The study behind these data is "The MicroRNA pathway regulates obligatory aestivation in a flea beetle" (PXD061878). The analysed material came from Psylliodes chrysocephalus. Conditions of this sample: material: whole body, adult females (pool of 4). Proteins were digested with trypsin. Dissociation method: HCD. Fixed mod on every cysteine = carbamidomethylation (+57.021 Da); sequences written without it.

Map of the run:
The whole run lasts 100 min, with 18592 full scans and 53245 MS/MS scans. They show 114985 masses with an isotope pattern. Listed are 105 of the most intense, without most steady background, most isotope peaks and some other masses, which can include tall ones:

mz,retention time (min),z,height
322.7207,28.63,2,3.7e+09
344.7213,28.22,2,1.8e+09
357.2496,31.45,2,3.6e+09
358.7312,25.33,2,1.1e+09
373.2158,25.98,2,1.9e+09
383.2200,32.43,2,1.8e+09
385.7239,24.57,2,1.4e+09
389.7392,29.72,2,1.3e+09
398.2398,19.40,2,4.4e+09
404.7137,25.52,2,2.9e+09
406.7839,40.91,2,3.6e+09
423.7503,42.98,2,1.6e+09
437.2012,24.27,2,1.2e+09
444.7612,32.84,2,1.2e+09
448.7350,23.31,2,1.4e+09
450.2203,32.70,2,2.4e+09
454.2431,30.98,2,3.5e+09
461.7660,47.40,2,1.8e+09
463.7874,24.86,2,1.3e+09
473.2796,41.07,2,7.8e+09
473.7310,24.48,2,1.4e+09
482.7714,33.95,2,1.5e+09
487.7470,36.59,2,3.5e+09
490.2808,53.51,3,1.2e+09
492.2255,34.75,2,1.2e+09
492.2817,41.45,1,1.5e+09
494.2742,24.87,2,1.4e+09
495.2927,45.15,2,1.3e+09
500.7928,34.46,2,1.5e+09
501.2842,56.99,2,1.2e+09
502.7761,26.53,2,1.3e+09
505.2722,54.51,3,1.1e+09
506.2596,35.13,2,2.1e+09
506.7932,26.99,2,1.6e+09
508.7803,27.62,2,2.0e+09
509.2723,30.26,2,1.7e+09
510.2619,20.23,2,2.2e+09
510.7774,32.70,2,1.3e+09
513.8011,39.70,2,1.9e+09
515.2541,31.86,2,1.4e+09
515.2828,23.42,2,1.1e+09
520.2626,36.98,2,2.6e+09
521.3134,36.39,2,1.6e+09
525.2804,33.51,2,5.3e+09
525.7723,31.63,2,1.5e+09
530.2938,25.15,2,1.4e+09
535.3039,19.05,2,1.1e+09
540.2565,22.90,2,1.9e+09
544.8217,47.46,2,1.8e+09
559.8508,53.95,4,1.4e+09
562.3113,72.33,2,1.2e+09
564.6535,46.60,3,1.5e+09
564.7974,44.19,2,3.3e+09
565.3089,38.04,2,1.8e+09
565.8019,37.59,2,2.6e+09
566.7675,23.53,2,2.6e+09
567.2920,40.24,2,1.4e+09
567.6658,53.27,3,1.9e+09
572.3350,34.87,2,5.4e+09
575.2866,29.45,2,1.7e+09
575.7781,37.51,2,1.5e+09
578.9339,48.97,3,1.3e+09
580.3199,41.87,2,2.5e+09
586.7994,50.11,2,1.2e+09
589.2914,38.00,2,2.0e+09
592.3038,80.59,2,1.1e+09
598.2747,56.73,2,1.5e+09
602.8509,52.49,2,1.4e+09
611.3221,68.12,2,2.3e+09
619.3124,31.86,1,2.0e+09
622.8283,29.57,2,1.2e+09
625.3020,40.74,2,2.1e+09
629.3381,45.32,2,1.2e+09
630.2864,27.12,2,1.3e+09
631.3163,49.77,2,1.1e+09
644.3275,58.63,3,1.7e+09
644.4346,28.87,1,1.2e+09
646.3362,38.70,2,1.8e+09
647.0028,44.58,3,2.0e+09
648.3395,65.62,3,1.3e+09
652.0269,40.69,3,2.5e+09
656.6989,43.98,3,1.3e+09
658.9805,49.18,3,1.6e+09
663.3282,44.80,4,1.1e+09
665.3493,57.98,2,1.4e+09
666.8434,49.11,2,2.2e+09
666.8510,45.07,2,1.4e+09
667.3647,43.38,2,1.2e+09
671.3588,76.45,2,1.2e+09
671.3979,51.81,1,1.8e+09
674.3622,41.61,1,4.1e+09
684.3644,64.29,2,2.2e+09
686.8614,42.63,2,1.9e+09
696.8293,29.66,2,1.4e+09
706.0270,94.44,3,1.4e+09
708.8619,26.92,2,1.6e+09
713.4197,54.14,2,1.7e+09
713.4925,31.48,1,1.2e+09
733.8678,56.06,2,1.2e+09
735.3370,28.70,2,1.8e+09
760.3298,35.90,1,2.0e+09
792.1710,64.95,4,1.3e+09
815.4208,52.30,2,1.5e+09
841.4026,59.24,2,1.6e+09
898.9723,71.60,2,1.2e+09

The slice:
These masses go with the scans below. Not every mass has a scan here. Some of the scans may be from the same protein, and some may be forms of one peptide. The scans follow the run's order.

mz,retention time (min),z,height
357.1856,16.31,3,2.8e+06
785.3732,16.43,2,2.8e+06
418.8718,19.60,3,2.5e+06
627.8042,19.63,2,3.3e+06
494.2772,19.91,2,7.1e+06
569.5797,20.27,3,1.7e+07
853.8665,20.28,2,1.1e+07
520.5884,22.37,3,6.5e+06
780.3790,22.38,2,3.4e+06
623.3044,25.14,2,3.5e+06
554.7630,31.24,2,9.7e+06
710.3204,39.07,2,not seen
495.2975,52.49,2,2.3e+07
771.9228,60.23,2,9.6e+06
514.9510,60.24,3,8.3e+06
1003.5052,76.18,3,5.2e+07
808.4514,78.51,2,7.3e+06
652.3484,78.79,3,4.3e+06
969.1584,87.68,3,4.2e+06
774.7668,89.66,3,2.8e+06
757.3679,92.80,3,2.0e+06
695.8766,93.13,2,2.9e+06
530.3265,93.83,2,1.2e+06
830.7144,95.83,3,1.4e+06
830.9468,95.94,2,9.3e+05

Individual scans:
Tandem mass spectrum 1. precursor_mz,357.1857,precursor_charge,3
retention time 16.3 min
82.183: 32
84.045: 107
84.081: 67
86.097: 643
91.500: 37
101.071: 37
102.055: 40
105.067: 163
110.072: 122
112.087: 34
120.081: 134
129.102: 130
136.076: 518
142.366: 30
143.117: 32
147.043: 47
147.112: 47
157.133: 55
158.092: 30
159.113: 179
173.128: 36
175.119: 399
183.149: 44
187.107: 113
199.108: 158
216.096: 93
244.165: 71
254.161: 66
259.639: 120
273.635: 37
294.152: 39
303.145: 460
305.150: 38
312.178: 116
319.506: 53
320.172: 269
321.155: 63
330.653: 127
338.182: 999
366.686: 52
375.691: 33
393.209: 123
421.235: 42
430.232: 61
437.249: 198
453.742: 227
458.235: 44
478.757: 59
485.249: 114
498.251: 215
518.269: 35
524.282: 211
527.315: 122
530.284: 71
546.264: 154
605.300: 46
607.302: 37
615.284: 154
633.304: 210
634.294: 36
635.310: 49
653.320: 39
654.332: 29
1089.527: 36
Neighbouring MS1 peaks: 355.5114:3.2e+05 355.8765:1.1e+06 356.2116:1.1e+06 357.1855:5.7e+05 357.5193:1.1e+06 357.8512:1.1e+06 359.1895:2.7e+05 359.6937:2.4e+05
Fragment assignments:
* 175.119 = y(1)
* 338.182 = y(2)
* 437.249 = y(3)
* 524.282 = y(4)
* 653.320 = y(5)
* 375.691 = y(6)(2+)
* 453.742 = y(7)(2+)
* 320.172 = b(2)
* 546.264 = b(4)
* 273.635 = b(4)(2+)
* 633.304 = b(5)
* 366.686 = b(6)(2+)
* 158.092 = y(1)-NH3
* 321.155 = y(2)-NH3
* 635.310 = y(5)-H2O
* 303.145 = b(2)-NH3
* 615.284 = b(5)-H2O
* 518.269 = a(4)
* 605.300 = a(5)
* 159.113 = SV-CO internal
* 187.107 = SV internal
* 254.161 = RP internal
* 84.045 = Imm-E-H2O
* 102.055 = Imm-E
* 112.087 = Imm-R-NH3
* 136.076 = Imm-Y
Interpretation: YRPESVYR (99%)

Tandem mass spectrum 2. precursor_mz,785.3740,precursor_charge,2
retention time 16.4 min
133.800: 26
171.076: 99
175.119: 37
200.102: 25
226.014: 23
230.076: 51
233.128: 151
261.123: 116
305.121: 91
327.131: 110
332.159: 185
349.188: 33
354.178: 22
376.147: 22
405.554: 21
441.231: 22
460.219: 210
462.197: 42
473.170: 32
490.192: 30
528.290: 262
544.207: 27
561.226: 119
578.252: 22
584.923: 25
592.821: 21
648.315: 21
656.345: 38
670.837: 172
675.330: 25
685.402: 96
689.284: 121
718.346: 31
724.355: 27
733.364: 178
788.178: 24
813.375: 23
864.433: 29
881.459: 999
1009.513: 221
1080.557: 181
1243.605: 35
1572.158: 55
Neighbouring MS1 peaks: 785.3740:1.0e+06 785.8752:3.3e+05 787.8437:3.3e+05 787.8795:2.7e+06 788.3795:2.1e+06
Fragment assignments:
* 175.119 = y(1)
* 528.290 = y(4)
* 656.345 = y(5)
* 881.459 = y(7)
* 441.231 = y(7)(2+)
* 1009.513 = y(8)
* 1080.557 = y(9)
* 1243.605 = y(10)
* 670.837 = y(11)(2+)
* 230.076 = b(2)
* 327.131 = b(3)
* 490.192 = b(4)
* 561.226 = b(5)
* 689.284 = b(6)
* 864.433 = y(7)-NH3
* 473.170 = b(4)-NH3
* 544.207 = b(5)-NH3
* 462.197 = a(4)
* 200.102 = AQ internal
* 233.128 = PY-CO internal
* 261.123 = PY internal
* 332.159 = PYA internal
* 354.178 = QPQ internal
* 376.147 = DPY internal
* 460.219 = PYAQ internal
Interpretation: NDPYAQPQQPQQR (99%)

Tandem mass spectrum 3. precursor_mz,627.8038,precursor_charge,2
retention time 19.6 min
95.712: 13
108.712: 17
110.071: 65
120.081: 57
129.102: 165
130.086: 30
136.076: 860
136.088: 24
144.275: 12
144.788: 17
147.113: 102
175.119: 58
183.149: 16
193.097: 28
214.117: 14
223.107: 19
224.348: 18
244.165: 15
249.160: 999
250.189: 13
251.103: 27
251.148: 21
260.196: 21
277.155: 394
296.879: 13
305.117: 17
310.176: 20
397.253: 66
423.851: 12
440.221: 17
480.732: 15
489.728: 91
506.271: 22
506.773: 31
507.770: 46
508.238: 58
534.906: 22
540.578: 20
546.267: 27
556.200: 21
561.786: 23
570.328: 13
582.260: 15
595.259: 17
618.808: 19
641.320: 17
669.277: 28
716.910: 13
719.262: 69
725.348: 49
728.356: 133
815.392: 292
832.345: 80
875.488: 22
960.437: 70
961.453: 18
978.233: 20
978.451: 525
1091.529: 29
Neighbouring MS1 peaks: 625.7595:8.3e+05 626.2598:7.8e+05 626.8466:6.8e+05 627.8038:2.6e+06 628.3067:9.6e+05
Fragment assignments:
* 147.113 = y(1)
* 260.196 = y(2)
* 397.253 = y(3)
* 641.320 = y(5)
* 728.356 = y(6)
* 815.392 = y(7)
* 978.451 = y(8)
* 489.728 = y(8)(2+)
* 1091.529 = y(9)
* 546.267 = y(9)(2+)
* 277.155 = b(2)
* 440.221 = b(3)
* 129.102 = y(1)-H2O
* 130.086 = y(1)-NH3
* 960.437 = y(8)-H2O
* 480.732 = y(8)-H2O(2+)
* 249.160 = a(2)
* 618.808 = prec-H2O(2+)
* 223.107 = YS-CO internal
* 251.103 = YS internal
* 251.148 = HI internal
* 110.071 = Imm-H
* 136.076 = Imm-Y
Interpretation: YLYSSEDHIK (99%)

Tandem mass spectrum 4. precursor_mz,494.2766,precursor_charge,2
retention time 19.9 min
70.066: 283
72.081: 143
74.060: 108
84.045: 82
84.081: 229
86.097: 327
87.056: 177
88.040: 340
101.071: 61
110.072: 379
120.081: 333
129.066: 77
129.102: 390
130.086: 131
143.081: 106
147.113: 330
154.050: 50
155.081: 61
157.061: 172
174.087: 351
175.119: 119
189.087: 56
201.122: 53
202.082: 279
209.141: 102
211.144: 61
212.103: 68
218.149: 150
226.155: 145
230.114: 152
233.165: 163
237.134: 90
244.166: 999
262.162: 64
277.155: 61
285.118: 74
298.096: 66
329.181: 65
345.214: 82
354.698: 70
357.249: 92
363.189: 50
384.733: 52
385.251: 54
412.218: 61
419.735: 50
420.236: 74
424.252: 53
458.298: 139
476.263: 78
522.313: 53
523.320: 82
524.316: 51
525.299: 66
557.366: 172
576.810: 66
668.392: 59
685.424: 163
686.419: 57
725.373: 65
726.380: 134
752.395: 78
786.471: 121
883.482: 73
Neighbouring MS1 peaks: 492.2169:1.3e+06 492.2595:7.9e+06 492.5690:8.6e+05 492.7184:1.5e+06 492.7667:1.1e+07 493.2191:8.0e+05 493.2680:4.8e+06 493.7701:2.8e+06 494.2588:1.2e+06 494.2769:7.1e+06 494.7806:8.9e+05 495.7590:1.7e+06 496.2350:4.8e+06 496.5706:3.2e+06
Fragment assignments:
* 147.113 = y(1)
* 244.166 = y(2)
* 357.249 = y(3)
* 458.298 = y(4)
* 557.366 = y(5)
* 685.424 = y(6)
* 786.471 = y(7)
* 202.082 = b(2)
* 129.102 = y(1)-H2O
* 130.086 = y(1)-NH3
* 226.155 = y(2)-H2O
* 668.392 = y(6)-NH3
* 384.733 = y(7)-H2O(2+)
* 285.118 = b(3)-H2O
* 726.380 = b(7)-H2O
* 87.056 = a(1)
* 174.087 = a(2)
* 189.087 = ST internal
* 201.122 = VT internal
* 211.144 = IP internal
* 212.103 = TQ-H2O internal
* 230.114 = TQ internal
* 329.181 = TQV internal
* 70.066 = Imm-P
* 72.081 = Imm-V
* 74.060 = Imm-T
* 84.045 = Imm-Q-NH3
* 84.081 = Imm-K-NH3
* 86.097 = Imm-L/I
* 101.071 = Imm-Q
Interpretation: NSTQVTIPK (99%)

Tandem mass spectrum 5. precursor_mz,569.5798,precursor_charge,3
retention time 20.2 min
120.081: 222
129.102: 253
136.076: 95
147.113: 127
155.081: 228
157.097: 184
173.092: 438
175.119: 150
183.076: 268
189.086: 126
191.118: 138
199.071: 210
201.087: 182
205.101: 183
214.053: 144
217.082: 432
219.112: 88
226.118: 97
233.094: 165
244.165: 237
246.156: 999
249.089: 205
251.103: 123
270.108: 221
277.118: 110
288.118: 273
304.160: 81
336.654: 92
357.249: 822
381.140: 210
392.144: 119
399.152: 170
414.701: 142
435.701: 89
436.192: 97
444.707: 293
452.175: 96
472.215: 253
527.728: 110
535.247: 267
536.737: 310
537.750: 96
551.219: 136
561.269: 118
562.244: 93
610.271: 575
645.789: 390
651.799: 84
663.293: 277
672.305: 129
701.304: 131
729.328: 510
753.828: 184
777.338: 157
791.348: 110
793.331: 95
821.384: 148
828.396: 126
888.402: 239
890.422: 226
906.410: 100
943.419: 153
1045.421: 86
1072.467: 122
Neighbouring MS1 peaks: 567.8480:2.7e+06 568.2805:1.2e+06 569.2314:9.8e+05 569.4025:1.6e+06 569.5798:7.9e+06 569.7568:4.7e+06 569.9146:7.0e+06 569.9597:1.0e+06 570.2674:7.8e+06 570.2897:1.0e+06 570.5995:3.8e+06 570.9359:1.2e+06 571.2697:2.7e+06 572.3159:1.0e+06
Fragment assignments:
* 175.119 = y(1)
* 246.156 = y(2)
* 535.247 = y(5)
* 672.305 = y(6)
* 336.654 = y(6)(2+)
* 729.328 = y(7)
* 828.396 = y(8)
* 414.701 = y(8)(2+)
* 943.419 = y(9)
* 472.215 = y(9)(2+)
* 1072.467 = y(10)
* 536.737 = y(10)(2+)
* 610.271 = y(11)(2+)
* 645.789 = y(12)(2+)
* 753.828 = y(14)(2+)
* 201.087 = b(2)
* 288.118 = b(3)
* 527.728 = y(10)-H2O(2+)
* 701.304 = y(13)-H2O(2+)
* 183.076 = b(2)-H2O
* 270.108 = b(3)-H2O
* 399.152 = b(4)-H2O
* 173.092 = a(2)
* 129.102 = VG-CO internal
* 157.097 = VG internal
* 189.086 = SE-CO internal
* 191.118 = AF-CO internal
* 199.071 = SE-H2O internal
* 217.082 = SE internal
* 219.112 = AF internal
* 277.118 = FE internal
* 392.144 = FED internal
* 120.081 = Imm-F
Interpretation: EASEAFEDVGHSSDAR (99%)
Likely also present: DYKPGPYPQTEEER, 3+, precursor 570.27. Ions: y(2) 304.160, b(5) 561.269, y(4) 562.244, y(5) 663.293, y(6) 791.348, b(7) 821.384, y(7) 888.402

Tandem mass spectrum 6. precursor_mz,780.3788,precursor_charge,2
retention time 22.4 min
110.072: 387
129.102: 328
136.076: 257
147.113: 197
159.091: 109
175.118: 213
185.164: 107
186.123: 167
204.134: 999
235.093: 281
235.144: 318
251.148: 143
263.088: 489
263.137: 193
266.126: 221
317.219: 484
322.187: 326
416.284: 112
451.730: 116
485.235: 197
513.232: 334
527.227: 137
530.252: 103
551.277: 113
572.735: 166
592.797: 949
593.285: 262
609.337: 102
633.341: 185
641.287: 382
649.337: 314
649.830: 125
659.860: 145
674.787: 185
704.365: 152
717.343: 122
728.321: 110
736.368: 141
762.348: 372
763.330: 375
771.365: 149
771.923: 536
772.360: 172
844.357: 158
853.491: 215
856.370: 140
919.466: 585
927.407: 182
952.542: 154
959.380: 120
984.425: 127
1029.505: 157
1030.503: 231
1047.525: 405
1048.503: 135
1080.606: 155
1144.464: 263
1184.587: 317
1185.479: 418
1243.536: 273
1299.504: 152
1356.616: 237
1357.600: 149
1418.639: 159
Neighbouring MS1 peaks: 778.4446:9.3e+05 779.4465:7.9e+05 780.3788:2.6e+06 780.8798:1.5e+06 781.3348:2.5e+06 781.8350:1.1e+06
Fragment assignments:
* 147.113 = y(1)
* 204.134 = y(2)
* 317.219 = y(3)
* 416.284 = y(4)
* 633.341 = y(6)
* 704.365 = y(7)
* 919.466 = y(9)
* 1047.525 = y(10)
* 1184.587 = y(11)
* 592.797 = y(11)(2+)
* 649.337 = y(12)(2+)
* 263.088 = b(2)
* 513.232 = b(4)
* 641.287 = b(5)
* 728.321 = b(6)
* 856.370 = b(7)
* 927.407 = b(8)
* 984.425 = b(9)
* 1144.464 = b(10)
* 572.735 = b(10)(2+)
* 1243.536 = b(11)
* 1356.616 = b(12)
* 129.102 = y(1)-H2O
* 186.123 = y(2)-H2O
* 451.730 = y(9)-NH3(2+)
* 1029.505 = y(10)-H2O
* 1030.503 = y(10)-NH3
* 235.093 = a(2)
* 485.235 = a(4)
* 771.365 = prec-H2O(2+)
* 251.148 = IH internal
* 266.126 = HQ internal
* 110.072 = Imm-H
Interpretation: MMIHQSQAGCVIGK (99%)

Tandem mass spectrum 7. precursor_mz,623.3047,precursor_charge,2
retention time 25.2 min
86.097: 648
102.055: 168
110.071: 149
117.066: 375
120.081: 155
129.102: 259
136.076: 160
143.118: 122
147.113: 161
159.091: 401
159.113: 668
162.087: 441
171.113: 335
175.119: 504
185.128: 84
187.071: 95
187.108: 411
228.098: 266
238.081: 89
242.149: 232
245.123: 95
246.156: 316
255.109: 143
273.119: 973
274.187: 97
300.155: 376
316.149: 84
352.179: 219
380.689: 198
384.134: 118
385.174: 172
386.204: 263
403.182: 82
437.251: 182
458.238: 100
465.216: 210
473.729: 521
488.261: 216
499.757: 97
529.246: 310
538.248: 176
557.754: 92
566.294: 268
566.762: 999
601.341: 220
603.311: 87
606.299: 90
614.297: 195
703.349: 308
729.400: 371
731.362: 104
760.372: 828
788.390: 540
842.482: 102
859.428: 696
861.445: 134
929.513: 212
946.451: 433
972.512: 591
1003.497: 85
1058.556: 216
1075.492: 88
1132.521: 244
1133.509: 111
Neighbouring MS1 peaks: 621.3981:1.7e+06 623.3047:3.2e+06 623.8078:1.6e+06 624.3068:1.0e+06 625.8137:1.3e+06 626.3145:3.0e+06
Fragment assignments:
* 175.119 = y(1)
* 274.187 = y(2)
* 437.251 = y(3)
* 566.294 = y(4)
* 703.349 = y(5)
* 352.179 = y(5)(2+)
* 760.372 = y(6)
* 380.689 = y(6)(2+)
* 946.451 = y(7)
* 473.729 = y(7)(2+)
* 1075.492 = y(8)
* 538.248 = y(8)(2+)
* 1132.521 = y(9)
* 566.762 = y(9)(2+)
* 171.113 = b(2)
* 300.155 = b(3)
* 465.216 = y(7)-NH3(2+)
* 529.246 = y(8)-H2O(2+)
* 557.754 = y(9)-H2O(2+)
* 143.118 = a(2)
* 614.297 = prec-H2O(2+)
* 187.071 = GE internal
* 86.097 = Imm-L/I
* 102.055 = Imm-E
* 110.071 = Imm-H
* 136.076 = Imm-Y
* 159.091 = Imm-W
Interpretation: IGEWGHEYVR (99%)

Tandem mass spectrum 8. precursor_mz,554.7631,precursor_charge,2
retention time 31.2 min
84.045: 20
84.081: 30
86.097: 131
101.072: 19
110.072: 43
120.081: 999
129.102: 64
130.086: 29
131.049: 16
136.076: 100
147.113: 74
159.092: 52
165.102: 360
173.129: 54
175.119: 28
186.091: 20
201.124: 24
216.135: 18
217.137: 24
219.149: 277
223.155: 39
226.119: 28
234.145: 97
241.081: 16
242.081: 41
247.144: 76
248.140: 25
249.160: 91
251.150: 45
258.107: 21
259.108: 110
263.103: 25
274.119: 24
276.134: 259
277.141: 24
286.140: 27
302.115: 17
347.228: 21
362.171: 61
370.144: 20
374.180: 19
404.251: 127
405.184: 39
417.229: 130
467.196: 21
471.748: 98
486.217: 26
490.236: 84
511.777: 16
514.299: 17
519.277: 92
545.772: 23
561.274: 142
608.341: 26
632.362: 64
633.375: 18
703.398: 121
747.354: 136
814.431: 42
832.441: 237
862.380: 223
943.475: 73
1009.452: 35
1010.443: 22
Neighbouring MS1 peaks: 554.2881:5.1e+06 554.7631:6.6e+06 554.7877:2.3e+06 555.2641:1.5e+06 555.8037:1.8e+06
Fragment assignments:
* 175.119 = y(1)
* 490.236 = y(4)
* 561.274 = y(5)
* 747.354 = y(6)
* 374.180 = y(6)(2+)
* 862.380 = y(7)
* 1009.452 = y(8)
* 247.144 = b(2)
* 362.171 = b(3)
* 219.149 = a(2)
* 263.103 = FD internal
* 274.119 = DW-CO internal
* 302.115 = DW internal
* 120.081 = Imm-F
* 159.092 = Imm-W
Interpretation: VFDWANNSR (99%)

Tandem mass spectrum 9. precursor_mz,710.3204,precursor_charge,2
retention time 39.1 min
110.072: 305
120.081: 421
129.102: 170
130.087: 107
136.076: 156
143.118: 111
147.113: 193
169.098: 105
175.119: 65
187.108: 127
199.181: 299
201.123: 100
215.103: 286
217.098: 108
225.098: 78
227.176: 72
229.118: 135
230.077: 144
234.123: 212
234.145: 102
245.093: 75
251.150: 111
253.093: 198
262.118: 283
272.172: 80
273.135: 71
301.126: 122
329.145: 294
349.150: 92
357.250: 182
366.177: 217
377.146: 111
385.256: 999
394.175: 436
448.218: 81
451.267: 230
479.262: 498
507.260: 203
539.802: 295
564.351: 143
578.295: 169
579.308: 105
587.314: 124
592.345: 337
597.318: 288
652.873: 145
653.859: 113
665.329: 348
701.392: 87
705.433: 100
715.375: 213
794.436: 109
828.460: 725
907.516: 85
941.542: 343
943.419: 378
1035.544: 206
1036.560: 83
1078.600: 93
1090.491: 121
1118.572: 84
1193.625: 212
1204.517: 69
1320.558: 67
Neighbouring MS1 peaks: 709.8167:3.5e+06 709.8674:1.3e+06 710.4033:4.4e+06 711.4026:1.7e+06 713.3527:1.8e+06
Fragment assignments:
* 147.113 = y(1)
* 234.145 = y(2)
* 394.175 = y(3)
* 507.260 = y(4)
* 578.295 = y(5)
* 665.329 = y(6)
* 943.419 = y(8)
* 1090.491 = y(9)
* 215.103 = b(2)
* 329.145 = b(3)
* 129.102 = y(1)-H2O
* 130.087 = y(1)-NH3
* 377.146 = y(3)-NH3
* 187.108 = a(2)
* 120.081 = Imm-F
* 136.076 = Imm-Y
Interpretation: VDNFDYSALCSK as its M+1 isotope (99%)

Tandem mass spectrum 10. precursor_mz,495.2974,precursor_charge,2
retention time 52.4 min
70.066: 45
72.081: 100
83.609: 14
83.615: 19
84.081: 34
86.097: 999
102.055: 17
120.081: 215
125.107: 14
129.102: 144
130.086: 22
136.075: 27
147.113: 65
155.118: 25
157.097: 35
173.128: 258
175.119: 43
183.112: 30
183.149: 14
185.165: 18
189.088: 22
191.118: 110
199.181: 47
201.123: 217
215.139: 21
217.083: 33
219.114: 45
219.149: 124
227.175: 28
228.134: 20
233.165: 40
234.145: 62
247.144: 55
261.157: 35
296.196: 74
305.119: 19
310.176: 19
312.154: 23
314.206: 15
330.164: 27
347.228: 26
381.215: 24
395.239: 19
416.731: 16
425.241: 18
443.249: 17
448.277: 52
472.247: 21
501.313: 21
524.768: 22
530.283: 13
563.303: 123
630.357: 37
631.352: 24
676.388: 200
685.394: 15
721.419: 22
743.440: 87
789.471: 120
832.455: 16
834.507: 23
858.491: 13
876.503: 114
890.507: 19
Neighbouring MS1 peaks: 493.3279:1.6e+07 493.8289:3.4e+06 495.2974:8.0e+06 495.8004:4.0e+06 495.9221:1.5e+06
Fragment assignments:
* 147.113 = y(1)
* 234.145 = y(2)
* 347.228 = y(3)
* 448.277 = y(4)
* 563.303 = y(5)
* 676.388 = y(6)
* 789.471 = y(7)
* 395.239 = y(7)(2+)
* 876.503 = y(8)
* 201.123 = b(2)
* 314.206 = b(3)
* 129.102 = y(1)-H2O
* 130.086 = y(1)-NH3
* 858.491 = y(8)-H2O
* 183.112 = b(2)-H2O
* 296.196 = b(3)-H2O
* 173.128 = a(2)
* 189.088 = DT-CO internal
* 199.181 = IL-CO internal
* 215.139 = TL internal
* 217.083 = DT internal
* 227.175 = IL internal
* 312.154 = LDT-H2O internal
* 330.164 = LDT internal
* 443.249 = ILDT internal
* 84.081 = Imm-K-NH3
* 86.097 = Imm-L/I
Interpretation: LSILDTLSK (99%)

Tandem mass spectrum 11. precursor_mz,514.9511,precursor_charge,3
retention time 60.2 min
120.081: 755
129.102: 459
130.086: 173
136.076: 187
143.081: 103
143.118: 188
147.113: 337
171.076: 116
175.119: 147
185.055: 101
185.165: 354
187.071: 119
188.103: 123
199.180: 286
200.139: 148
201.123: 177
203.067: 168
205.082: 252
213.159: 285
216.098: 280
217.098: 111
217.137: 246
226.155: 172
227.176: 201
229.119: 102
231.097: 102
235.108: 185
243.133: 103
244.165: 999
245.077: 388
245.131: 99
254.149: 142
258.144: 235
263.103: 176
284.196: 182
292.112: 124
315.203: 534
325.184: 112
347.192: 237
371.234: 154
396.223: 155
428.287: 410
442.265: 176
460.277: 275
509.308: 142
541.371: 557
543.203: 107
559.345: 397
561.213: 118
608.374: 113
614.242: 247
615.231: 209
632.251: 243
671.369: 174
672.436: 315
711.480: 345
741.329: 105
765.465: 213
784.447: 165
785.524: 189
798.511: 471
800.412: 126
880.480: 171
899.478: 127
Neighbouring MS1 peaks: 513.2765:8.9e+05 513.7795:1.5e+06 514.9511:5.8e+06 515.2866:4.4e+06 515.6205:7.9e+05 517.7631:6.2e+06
Fragment assignments:
* 147.113 = y(1)
* 244.165 = y(2)
* 315.203 = y(3)
* 428.287 = y(4)
* 541.371 = y(5)
* 711.480 = y(7)
* 798.511 = y(8)
* 216.098 = b(2)
* 561.213 = b(5)
* 632.251 = b(6)
* 129.102 = y(1)-H2O
* 130.086 = y(1)-NH3
* 226.155 = y(2)-H2O
* 543.203 = b(5)-H2O
* 614.242 = b(6)-H2O
* 615.231 = b(6)-NH3
* 188.103 = a(2)
* 258.144 = LSG internal
* 284.196 = GII internal
Interpretation: NTETDALSGIILAPK (99%)

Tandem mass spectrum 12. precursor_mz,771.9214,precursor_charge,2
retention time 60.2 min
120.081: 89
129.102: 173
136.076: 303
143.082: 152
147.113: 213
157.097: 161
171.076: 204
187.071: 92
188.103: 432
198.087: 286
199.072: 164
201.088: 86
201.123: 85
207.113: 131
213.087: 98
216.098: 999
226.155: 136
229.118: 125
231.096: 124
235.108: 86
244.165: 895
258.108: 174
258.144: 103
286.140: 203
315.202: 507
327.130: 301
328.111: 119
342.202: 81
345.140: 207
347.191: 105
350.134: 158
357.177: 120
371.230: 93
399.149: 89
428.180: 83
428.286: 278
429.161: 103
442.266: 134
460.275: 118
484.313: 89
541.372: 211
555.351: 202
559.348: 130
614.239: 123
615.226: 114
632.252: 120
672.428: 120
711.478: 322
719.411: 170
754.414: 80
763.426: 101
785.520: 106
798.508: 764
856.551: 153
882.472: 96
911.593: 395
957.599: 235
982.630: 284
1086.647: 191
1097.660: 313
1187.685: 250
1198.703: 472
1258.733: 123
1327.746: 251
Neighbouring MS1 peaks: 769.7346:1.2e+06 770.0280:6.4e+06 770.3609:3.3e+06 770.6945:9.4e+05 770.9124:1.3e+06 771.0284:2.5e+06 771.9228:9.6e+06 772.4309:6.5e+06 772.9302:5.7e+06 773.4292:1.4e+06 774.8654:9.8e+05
Same neutral mass as scan 11, in a different charge state and at about the same time. The peaks in common include scan 11's b(6), y(1), y(2), y(3), y(4), y(5), y(7) and y(8).
Fragment assignments:
* 147.113 = y(1)
* 244.165 = y(2)
* 315.202 = y(3)
* 428.286 = y(4)
* 541.372 = y(5)
* 711.478 = y(7)
* 798.508 = y(8)
* 911.593 = y(9)
* 982.630 = y(10)
* 1097.660 = y(11)
* 1198.703 = y(12)
* 1327.746 = y(13)
* 216.098 = b(2)
* 345.140 = b(3)
* 632.252 = b(6)
* 129.102 = y(1)-H2O
* 226.155 = y(2)-H2O
* 198.087 = b(2)-H2O
* 199.072 = b(2)-NH3
* 327.130 = b(3)-H2O
* 328.111 = b(3)-NH3
* 428.180 = b(4)-H2O
* 429.161 = b(4)-NH3
* 614.239 = b(6)-H2O
* 615.226 = b(6)-NH3
* 188.103 = a(2)
* 187.071 = DA internal
* 201.123 = LS internal
* 213.087 = TE-H2O internal
* 231.096 = TE internal
* 258.144 = LSG internal
* 371.230 = LSGI internal
Interpretation: NTETDALSGIILAPK (99%)
Likely also present: VGEATETALIVLAEK, 2+, precursor 772.43. Ions: b(2) 157.097, b(3) 286.140, y(3) 347.191, b(4) 357.177, y(4) 460.275, y(5) 559.348, y(6) 672.428, y(8) 856.551, y(9) 957.599, y(10) 1086.647, y(11) 1187.685, y(12) 1258.733

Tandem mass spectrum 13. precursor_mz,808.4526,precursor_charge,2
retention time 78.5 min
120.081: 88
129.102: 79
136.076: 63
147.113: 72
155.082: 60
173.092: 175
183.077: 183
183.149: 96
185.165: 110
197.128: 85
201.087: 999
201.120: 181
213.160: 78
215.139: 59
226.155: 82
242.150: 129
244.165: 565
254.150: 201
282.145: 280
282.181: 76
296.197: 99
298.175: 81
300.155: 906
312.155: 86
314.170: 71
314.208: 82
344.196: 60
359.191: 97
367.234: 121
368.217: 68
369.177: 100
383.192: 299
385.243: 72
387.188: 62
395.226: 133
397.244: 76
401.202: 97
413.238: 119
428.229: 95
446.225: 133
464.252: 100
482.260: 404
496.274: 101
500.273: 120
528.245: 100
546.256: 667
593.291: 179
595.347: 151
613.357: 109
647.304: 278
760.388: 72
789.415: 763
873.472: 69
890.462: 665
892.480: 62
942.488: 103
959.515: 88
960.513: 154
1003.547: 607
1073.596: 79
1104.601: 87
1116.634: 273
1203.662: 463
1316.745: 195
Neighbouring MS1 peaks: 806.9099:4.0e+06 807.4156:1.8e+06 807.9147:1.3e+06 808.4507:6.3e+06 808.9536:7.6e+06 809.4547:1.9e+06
Fragment assignments:
* 147.113 = y(1)
* 244.165 = y(2)
* 359.191 = y(3)
* 446.225 = y(4)
* 593.291 = y(5)
* 789.415 = y(7)
* 890.462 = y(8)
* 1003.547 = y(9)
* 1116.634 = y(10)
* 1203.662 = y(11)
* 1316.745 = y(12)
* 201.087 = b(2)
* 300.155 = b(3)
* 413.238 = b(4)
* 500.273 = b(5)
* 613.357 = b(6)
* 129.102 = y(1)-H2O
* 226.155 = y(2)-H2O
* 183.077 = b(2)-H2O
* 282.145 = b(3)-H2O
* 395.226 = b(4)-H2O
* 482.260 = b(5)-H2O
* 595.347 = b(6)-H2O
* 173.092 = a(2)
* 385.243 = a(4)
* 185.165 = VL-CO internal
* 197.128 = PV internal
* 213.160 = VL internal
* 215.139 = LT internal
* 296.197 = LSL-H2O internal
* 298.175 = TPV internal
* 314.208 = LSL internal
* 344.196 = PVF internal
* 546.256 = PVFSD internal
* 120.081 = Imm-F
Interpretation: EAVLSLLTPVFSDPK (99%)

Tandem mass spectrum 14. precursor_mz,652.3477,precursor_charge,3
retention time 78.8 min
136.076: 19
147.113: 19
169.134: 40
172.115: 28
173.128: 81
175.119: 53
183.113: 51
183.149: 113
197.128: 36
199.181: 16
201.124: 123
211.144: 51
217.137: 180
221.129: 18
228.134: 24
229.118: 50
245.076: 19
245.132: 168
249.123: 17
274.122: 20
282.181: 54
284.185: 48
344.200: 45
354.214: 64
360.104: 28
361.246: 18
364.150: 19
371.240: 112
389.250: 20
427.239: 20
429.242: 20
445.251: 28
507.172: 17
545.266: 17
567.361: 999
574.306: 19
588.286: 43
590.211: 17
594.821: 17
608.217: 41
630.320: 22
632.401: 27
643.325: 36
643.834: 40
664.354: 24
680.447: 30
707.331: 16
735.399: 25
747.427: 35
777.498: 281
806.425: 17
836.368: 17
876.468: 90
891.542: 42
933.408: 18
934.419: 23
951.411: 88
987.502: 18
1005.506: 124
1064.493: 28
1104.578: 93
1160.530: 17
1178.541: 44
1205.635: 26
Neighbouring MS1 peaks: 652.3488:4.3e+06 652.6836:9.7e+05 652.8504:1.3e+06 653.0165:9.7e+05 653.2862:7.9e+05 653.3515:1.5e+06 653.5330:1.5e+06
Fragment assignments:
* 175.119 = y(1)
* 371.240 = y(3)
* 567.361 = y(5)
* 284.185 = y(5)(2+)
* 680.447 = y(6)
* 777.498 = y(7)
* 389.250 = y(7)(2+)
* 891.542 = y(8)
* 806.425 = y(14)(2+)
* 245.132 = b(2)
* 344.200 = b(3)
* 445.251 = b(4)
* 951.411 = b(8)
* 1064.493 = b(9)
* 1178.541 = b(10)
* 354.214 = y(3)-NH3
* 427.239 = b(4)-H2O
* 574.306 = b(5)-H2O
* 933.408 = b(8)-H2O
* 1160.530 = b(10)-H2O
* 217.137 = a(2)
* 169.134 = PV-CO internal
* 173.128 = VT-CO internal
* 183.113 = VT-H2O internal
* 183.149 = PL-CO internal
* 197.128 = PV internal
* 201.124 = VT internal
* 211.144 = PL internal
* 221.129 = TF-CO internal
* 228.134 = LN internal
* 229.118 = DL internal
* 245.076 = DE internal
* 249.123 = TF internal
* 360.104 = DED internal
* 364.150 = TFD internal
* 507.172 = FDED internal
Interpretation: MLVTFDEDLNPLPVPVR (99%)

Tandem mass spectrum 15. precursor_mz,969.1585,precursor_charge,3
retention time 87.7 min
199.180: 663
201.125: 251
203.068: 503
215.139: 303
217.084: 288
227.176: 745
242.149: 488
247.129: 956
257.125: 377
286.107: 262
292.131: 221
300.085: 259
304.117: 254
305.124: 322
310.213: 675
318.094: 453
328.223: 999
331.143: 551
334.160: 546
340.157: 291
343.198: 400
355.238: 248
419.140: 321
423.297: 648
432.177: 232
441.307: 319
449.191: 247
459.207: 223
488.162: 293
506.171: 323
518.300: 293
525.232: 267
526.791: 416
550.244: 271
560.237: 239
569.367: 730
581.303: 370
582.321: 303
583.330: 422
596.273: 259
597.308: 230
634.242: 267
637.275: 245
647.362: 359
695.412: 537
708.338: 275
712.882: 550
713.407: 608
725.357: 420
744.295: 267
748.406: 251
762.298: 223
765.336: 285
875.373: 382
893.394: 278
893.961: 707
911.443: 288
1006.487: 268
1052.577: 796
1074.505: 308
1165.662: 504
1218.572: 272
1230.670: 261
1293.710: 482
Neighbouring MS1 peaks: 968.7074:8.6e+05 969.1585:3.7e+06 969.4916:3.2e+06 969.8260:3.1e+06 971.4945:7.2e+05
Fragment assignments:
* 247.129 = y(2)
* 334.160 = y(3)
* 449.191 = y(4)
* 550.244 = y(5)
* 637.275 = y(6)
* 765.336 = y(7)
* 893.394 = y(8)
* 1006.487 = y(9)
* 227.176 = b(2)
* 328.223 = b(3)
* 441.307 = b(4)
* 569.367 = b(5)
* 713.407 = b(7)
* 1052.577 = b(10)
* 1165.662 = b(11)
* 1293.710 = b(12)
* 875.373 = y(8)-H2O
* 310.213 = b(3)-H2O
* 423.297 = b(4)-H2O
* 695.412 = b(7)-H2O
* 199.180 = a(2)
* 203.068 = DS internal
* 215.139 = IT internal
* 217.084 = TD internal
* 242.149 = IQ internal
* 257.125 = QQ internal
* 286.107 = STD-H2O internal
* 292.131 = QY internal
* 300.085 = DSD-H2O internal
* 304.117 = STD internal
* 318.094 = DSD internal
* 331.143 = QMA internal
* 343.198 = TIQ internal
* 355.238 = LLQ internal
* 419.140 = TDSD internal
* 432.177 = QSTD internal
* 518.300 = QYLL internal
* 581.303 = PNQIQ internal
Interpretation: IITIQGSPNQIQMAQYLLQQSTDSDL (99%)

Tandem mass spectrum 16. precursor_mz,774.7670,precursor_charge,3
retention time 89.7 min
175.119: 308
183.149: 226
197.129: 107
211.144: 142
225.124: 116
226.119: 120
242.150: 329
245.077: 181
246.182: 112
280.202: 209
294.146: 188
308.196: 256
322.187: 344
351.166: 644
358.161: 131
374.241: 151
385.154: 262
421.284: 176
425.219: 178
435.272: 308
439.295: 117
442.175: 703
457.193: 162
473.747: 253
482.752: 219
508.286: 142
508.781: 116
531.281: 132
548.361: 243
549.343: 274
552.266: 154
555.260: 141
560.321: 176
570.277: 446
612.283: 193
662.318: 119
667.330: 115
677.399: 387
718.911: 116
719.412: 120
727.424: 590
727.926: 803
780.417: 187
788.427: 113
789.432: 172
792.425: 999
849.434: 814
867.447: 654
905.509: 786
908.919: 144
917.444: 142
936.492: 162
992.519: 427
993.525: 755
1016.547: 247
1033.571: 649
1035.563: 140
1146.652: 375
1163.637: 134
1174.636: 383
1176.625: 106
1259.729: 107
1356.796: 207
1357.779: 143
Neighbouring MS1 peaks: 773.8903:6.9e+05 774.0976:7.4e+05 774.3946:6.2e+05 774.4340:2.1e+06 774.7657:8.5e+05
Fragment assignments:
* 175.119 = y(1)
* 322.187 = y(2)
* 435.272 = y(3)
* 548.361 = y(4)
* 677.399 = y(5)
* 792.425 = y(6)
* 905.509 = y(7)
* 1033.571 = y(8)
* 1146.652 = y(9)
* 1259.729 = y(10)
* 1356.796 = y(11)
* 727.424 = y(12)(2+)
* 211.144 = b(2)
* 570.277 = b(5)
* 667.330 = b(6)
* 780.417 = b(7)
* 867.447 = b(8)
* 1174.636 = b(11)
* 1016.547 = y(8)-NH3
* 508.286 = y(8)-H2O(2+)
* 718.911 = y(12)-NH3(2+)
* 552.266 = b(5)-H2O
* 849.434 = b(8)-H2O
* 183.149 = a(2)
* 242.150 = LQ internal
* 245.077 = DE internal
* 308.196 = PPI internal
* 358.161 = LDE internal
* 374.241 = ILF internal
* 421.284 = PPIL internal
* 457.193 = PETE internal
* 549.343 = PPILQ internal
* 719.412 = y(12)-NH3(2+) M+1
* 727.926 = y(12)(2+) M+1
Interpretation: LPETEPLSPPILQLDEILFR as its M+2 isotope (98%)

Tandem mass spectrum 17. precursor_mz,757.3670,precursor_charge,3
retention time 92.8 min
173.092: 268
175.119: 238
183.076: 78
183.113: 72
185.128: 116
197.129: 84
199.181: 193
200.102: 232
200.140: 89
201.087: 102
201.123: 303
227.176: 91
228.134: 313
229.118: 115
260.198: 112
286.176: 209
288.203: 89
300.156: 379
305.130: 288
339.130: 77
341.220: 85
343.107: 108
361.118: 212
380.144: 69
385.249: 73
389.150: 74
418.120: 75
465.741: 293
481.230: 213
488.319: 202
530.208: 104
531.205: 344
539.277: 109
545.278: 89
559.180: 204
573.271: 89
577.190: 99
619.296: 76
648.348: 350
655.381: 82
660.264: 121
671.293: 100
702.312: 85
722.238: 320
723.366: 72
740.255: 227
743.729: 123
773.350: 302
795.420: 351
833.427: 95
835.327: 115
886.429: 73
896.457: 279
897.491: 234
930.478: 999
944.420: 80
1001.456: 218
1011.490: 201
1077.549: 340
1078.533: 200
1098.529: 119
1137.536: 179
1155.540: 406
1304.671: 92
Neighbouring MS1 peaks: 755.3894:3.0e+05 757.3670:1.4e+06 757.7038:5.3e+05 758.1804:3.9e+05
Fragment assignments:
* 260.198 = y(2)
* 619.296 = y(5)
* 833.427 = y(7)
* 930.478 = y(8)
* 465.741 = y(8)(2+)
* 1077.549 = y(9)
* 539.277 = y(9)(2+)
* 1304.671 = y(11)
* 201.087 = b(2)
* 361.118 = b(3)
* 577.190 = b(5)
* 740.255 = b(6)
* 183.076 = b(2)-H2O
* 343.107 = b(3)-H2O
* 559.180 = b(5)-H2O
* 722.238 = b(6)-H2O
* 835.327 = b(7)-H2O
* 173.092 = a(2)
* 341.220 = IIN internal
* 380.144 = SEY internal
* 671.293 = PTIDED internal
Interpretation: (ac)-GTCSEYIINIFPTIDEDLK (99%)
Likely also present: IAECVEAIDIGSDTFCSLIR, 3+, precursor 757.03. Ions: y(1) 175.119, b(2) 185.128, y(2) 288.203, y(4) 488.319, b(5) 573.271, y(5) 648.348, b(6) 702.312, b(7) 773.350, y(6) 795.420, b(8) 886.429, b(9) 1001.456, y(8) 1011.490, y(9) 1098.529, y(10) 1155.540

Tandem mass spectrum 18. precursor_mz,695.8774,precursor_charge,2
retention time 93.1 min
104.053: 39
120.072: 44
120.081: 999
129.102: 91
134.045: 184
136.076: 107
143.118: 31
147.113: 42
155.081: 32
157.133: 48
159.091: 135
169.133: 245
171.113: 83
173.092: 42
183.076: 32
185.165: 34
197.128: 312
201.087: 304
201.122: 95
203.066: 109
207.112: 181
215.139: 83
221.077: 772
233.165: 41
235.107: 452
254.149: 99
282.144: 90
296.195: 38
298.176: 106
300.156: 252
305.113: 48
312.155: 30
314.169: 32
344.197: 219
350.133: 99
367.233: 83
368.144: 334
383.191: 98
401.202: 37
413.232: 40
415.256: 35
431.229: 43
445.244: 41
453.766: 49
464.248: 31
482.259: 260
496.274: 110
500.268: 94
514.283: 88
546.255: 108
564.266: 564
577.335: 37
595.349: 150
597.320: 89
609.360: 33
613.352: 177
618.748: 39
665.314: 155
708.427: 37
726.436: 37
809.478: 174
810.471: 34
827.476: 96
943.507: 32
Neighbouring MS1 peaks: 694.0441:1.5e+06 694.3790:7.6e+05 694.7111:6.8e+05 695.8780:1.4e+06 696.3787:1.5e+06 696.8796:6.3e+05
Against scan 13, this peptide measures about 225.15 Da lighter. Shared peaks include that scan's b(2), b(3), b(4), b(5) and b(6). Moved by the same mass: that scan's y(3) to 134.045 (y(1) here), y(4) to 221.077 (y(2) here), y(5) to 368.144 (y(3) here), y(7) to 564.266 (y(5) here), y(8) to 665.314 (y(6) here).
Fragment assignments:
* 134.045 = y(1)
* 221.077 = y(2)
* 368.144 = y(3)
* 564.266 = y(5)
* 665.314 = y(6)
* 201.087 = b(2)
* 300.156 = b(3)
* 413.232 = b(4)
* 500.268 = b(5)
* 613.352 = b(6)
* 726.436 = b(7)
* 827.476 = b(8)
* 203.066 = y(2)-H2O
* 350.133 = y(3)-H2O
* 546.255 = y(5)-H2O
* 183.076 = b(2)-H2O
* 282.144 = b(3)-H2O
* 482.259 = b(5)-H2O
* 595.349 = b(6)-H2O
* 708.427 = b(7)-H2O
* 809.478 = b(8)-H2O
* 173.092 = a(2)
* 143.118 = AV-CO internal
* 169.133 = PV-CO internal
* 171.113 = AV internal
* 197.128 = PV internal
* 201.122 = LS internal
* 207.112 = FS-CO internal
* 215.139 = LT internal
* 235.107 = FS internal
* 298.176 = TPV internal
* 344.197 = PVF internal
* 415.256 = SLLT internal
* 431.229 = PVFS internal
* 445.244 = TPVF internal
* 120.081 = Imm-F
Interpretation: EAVLSLLTPVFSD (99%)

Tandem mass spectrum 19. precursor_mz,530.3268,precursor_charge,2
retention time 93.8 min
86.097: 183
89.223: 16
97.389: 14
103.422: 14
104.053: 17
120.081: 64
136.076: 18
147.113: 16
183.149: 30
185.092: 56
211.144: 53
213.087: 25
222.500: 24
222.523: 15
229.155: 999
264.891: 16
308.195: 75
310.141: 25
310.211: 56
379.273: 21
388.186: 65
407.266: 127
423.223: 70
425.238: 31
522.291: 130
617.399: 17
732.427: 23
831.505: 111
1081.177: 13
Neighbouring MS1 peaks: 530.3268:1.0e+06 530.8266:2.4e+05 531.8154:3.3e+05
Fragment assignments:
* 229.155 = y(2)
* 213.087 = b(2)
* 310.141 = b(3)
* 423.223 = b(4)
* 522.291 = b(5)
* 732.427 = b(7)
* 211.144 = y(2)-H2O
* 310.211 = y(3)-H2O
* 185.092 = a(2)
* 308.195 = PPI internal
* 407.266 = PPIV internal
* 617.399 = PPIVPL internal
* 86.097 = Imm-L/I
Interpretation: DPPIVPLVPL (95%)

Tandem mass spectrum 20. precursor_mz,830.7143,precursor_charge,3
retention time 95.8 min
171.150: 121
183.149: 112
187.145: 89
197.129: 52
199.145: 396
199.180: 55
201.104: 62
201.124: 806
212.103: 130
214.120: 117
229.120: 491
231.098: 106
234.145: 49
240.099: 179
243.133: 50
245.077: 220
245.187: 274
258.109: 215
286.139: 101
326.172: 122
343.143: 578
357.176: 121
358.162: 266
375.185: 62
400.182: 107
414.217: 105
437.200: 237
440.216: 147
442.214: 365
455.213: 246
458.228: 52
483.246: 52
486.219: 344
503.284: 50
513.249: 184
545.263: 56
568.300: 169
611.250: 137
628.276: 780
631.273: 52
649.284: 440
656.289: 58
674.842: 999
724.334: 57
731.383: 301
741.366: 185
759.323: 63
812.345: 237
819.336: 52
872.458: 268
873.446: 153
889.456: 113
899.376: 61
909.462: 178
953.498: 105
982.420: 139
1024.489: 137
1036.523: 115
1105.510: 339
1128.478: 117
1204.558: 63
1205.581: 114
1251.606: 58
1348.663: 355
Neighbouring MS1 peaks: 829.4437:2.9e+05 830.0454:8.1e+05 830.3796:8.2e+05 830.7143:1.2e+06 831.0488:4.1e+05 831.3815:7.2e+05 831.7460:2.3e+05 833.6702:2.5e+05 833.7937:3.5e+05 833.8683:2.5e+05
Fragment assignments: no ion series assigned
Interpretation: unassigned

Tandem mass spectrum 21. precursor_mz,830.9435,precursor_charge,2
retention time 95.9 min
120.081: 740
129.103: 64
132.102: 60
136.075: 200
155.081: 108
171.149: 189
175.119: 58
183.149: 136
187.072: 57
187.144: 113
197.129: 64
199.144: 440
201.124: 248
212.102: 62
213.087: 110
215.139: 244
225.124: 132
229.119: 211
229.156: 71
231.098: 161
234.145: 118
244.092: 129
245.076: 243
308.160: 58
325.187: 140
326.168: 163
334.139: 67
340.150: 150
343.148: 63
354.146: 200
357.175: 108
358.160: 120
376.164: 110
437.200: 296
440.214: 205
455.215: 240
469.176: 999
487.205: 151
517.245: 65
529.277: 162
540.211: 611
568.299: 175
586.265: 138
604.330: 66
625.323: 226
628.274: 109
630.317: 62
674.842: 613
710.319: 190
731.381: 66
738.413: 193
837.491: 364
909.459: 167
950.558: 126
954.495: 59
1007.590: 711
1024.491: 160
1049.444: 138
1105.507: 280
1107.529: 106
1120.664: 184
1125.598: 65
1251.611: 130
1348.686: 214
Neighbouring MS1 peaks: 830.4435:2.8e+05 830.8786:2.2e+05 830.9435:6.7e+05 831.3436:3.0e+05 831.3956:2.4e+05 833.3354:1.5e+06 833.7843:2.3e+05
Fragment assignments: no ion series assigned
Interpretation: none found

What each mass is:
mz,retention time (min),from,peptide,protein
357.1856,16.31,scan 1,YRPESVYR,Cuticular protein (A0A9P0CGM0)
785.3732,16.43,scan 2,NDPYAQPQQPQQR,Cuticular protein (A0A9P0CGM0)
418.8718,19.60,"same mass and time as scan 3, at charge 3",YLYSSEDHIK,26S proteasome non-ATPase regulatory subunit 2 (A0A9P0CR93)
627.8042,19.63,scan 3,YLYSSEDHIK,26S proteasome non-ATPase regulatory subunit 2 (A0A9P0CR93)
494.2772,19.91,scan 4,NSTQVTIPK,K Homology domain-containing protein (A0A9P0GCQ7)
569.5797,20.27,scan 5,EASEAFEDVGHSSDAR,Cytochrome b5 (A0A9P0D181)
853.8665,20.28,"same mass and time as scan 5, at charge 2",EASEAFEDVGHSSDAR,Cytochrome b5 (A0A9P0D181)
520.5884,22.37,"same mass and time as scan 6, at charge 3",MMIHQSQAGCVIGK,K Homology domain-containing protein (A0A9P0GCQ7)
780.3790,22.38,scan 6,MMIHQSQAGCVIGK,K Homology domain-containing protein (A0A9P0GCQ7)
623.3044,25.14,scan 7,IGEWGHEYVR,26S proteasome non-ATPase regulatory subunit 2 (A0A9P0CR93)
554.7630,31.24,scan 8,VFDWANNSR,AAA+ ATPase domain-containing protein (A0A9P0CT69)
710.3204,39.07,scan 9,VDNFDYSALCSK as its M+1 isotope,AAA+ ATPase domain-containing protein (A0A9P0CT69)
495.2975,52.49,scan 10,LSILDTLSK,26S proteasome non-ATPase regulatory subunit 2 (A0A9P0CR93)
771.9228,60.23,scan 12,NTETDALSGIILAPK,AAA+ ATPase domain-containing protein (A0A9P0CT69)
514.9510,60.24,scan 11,NTETDALSGIILAPK,AAA+ ATPase domain-containing protein (A0A9P0CT69)
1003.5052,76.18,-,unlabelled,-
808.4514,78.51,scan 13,EAVLSLLTPVFSDPK,26S proteasome non-ATPase regulatory subunit 2 (A0A9P0CR93)
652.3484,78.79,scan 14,MLVTFDEDLNPLPVPVR,26S proteasome non-ATPase regulatory subunit 2 (A0A9P0CR93)
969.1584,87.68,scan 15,IITIQGSPNQIQMAQYLLQQSTDSDL,K Homology domain-containing protein (A0A9P0GCQ7)
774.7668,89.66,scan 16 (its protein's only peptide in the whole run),LPETEPLSPPILQLDEILFR as its M+2 isotope,ATP-binding cassette sub-family F member 3 (A0A9P0GGI9) (rests on one peptide)
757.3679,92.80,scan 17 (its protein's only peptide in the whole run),(ac)-GTCSEYIINIFPTIDEDLK,ATP-binding cassette sub-family F member 3 (A0A9P0GGI9) (rests on one peptide)
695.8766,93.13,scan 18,EAVLSLLTPVFSD,26S proteasome non-ATPase regulatory subunit 2 (A0A9P0CR93)
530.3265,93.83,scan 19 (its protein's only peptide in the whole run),DPPIVPLVPL,Pacifastin domain-containing protein (A0A9P0D5S7) (rests on one peptide)
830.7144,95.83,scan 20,unlabelled,-
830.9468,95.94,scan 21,unlabelled,-

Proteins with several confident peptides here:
- Scans 1 and 2: 2 peptides of Cuticular protein (PSYICH_LOCUS275, A0A9P0CGM0). These scans cover residues 164-176 and 181-188 of its 334 residues.
- Scans 3, 7, 10, 13, 14 and 18: 6 peptides of 26S proteasome non-ATPase regulatory subunit 2 (PSYICH_LOCUS4281, A0A9P0CR93). These scans cover residues 133-142, 415-424, 478-492, 686-694 and 811-827 of its 890 residues.
- Scans 4, 6 and 15: 3 peptides of K Homology domain-containing protein (PSYICH_LOCUS11688, A0A9P0GCQ7). These scans cover residues 110-123, 388-396 and 434-459 of its 459 residues.
- Scans 8, 9, 11 and 12: 3 peptides of AAA+ ATPase domain-containing protein (PSYICH_LOCUS5136, A0A9P0CT69). These scans cover residues 315-329, 401-409 and 512-523 of its 663 residues.
- Scans 16 and 17: 2 peptides of ATP-binding cassette sub-family F member 3 (PSYICH_LOCUS12089, A0A9P0GGI9). These scans cover residues 2-20 and 480-499 of its 709 residues.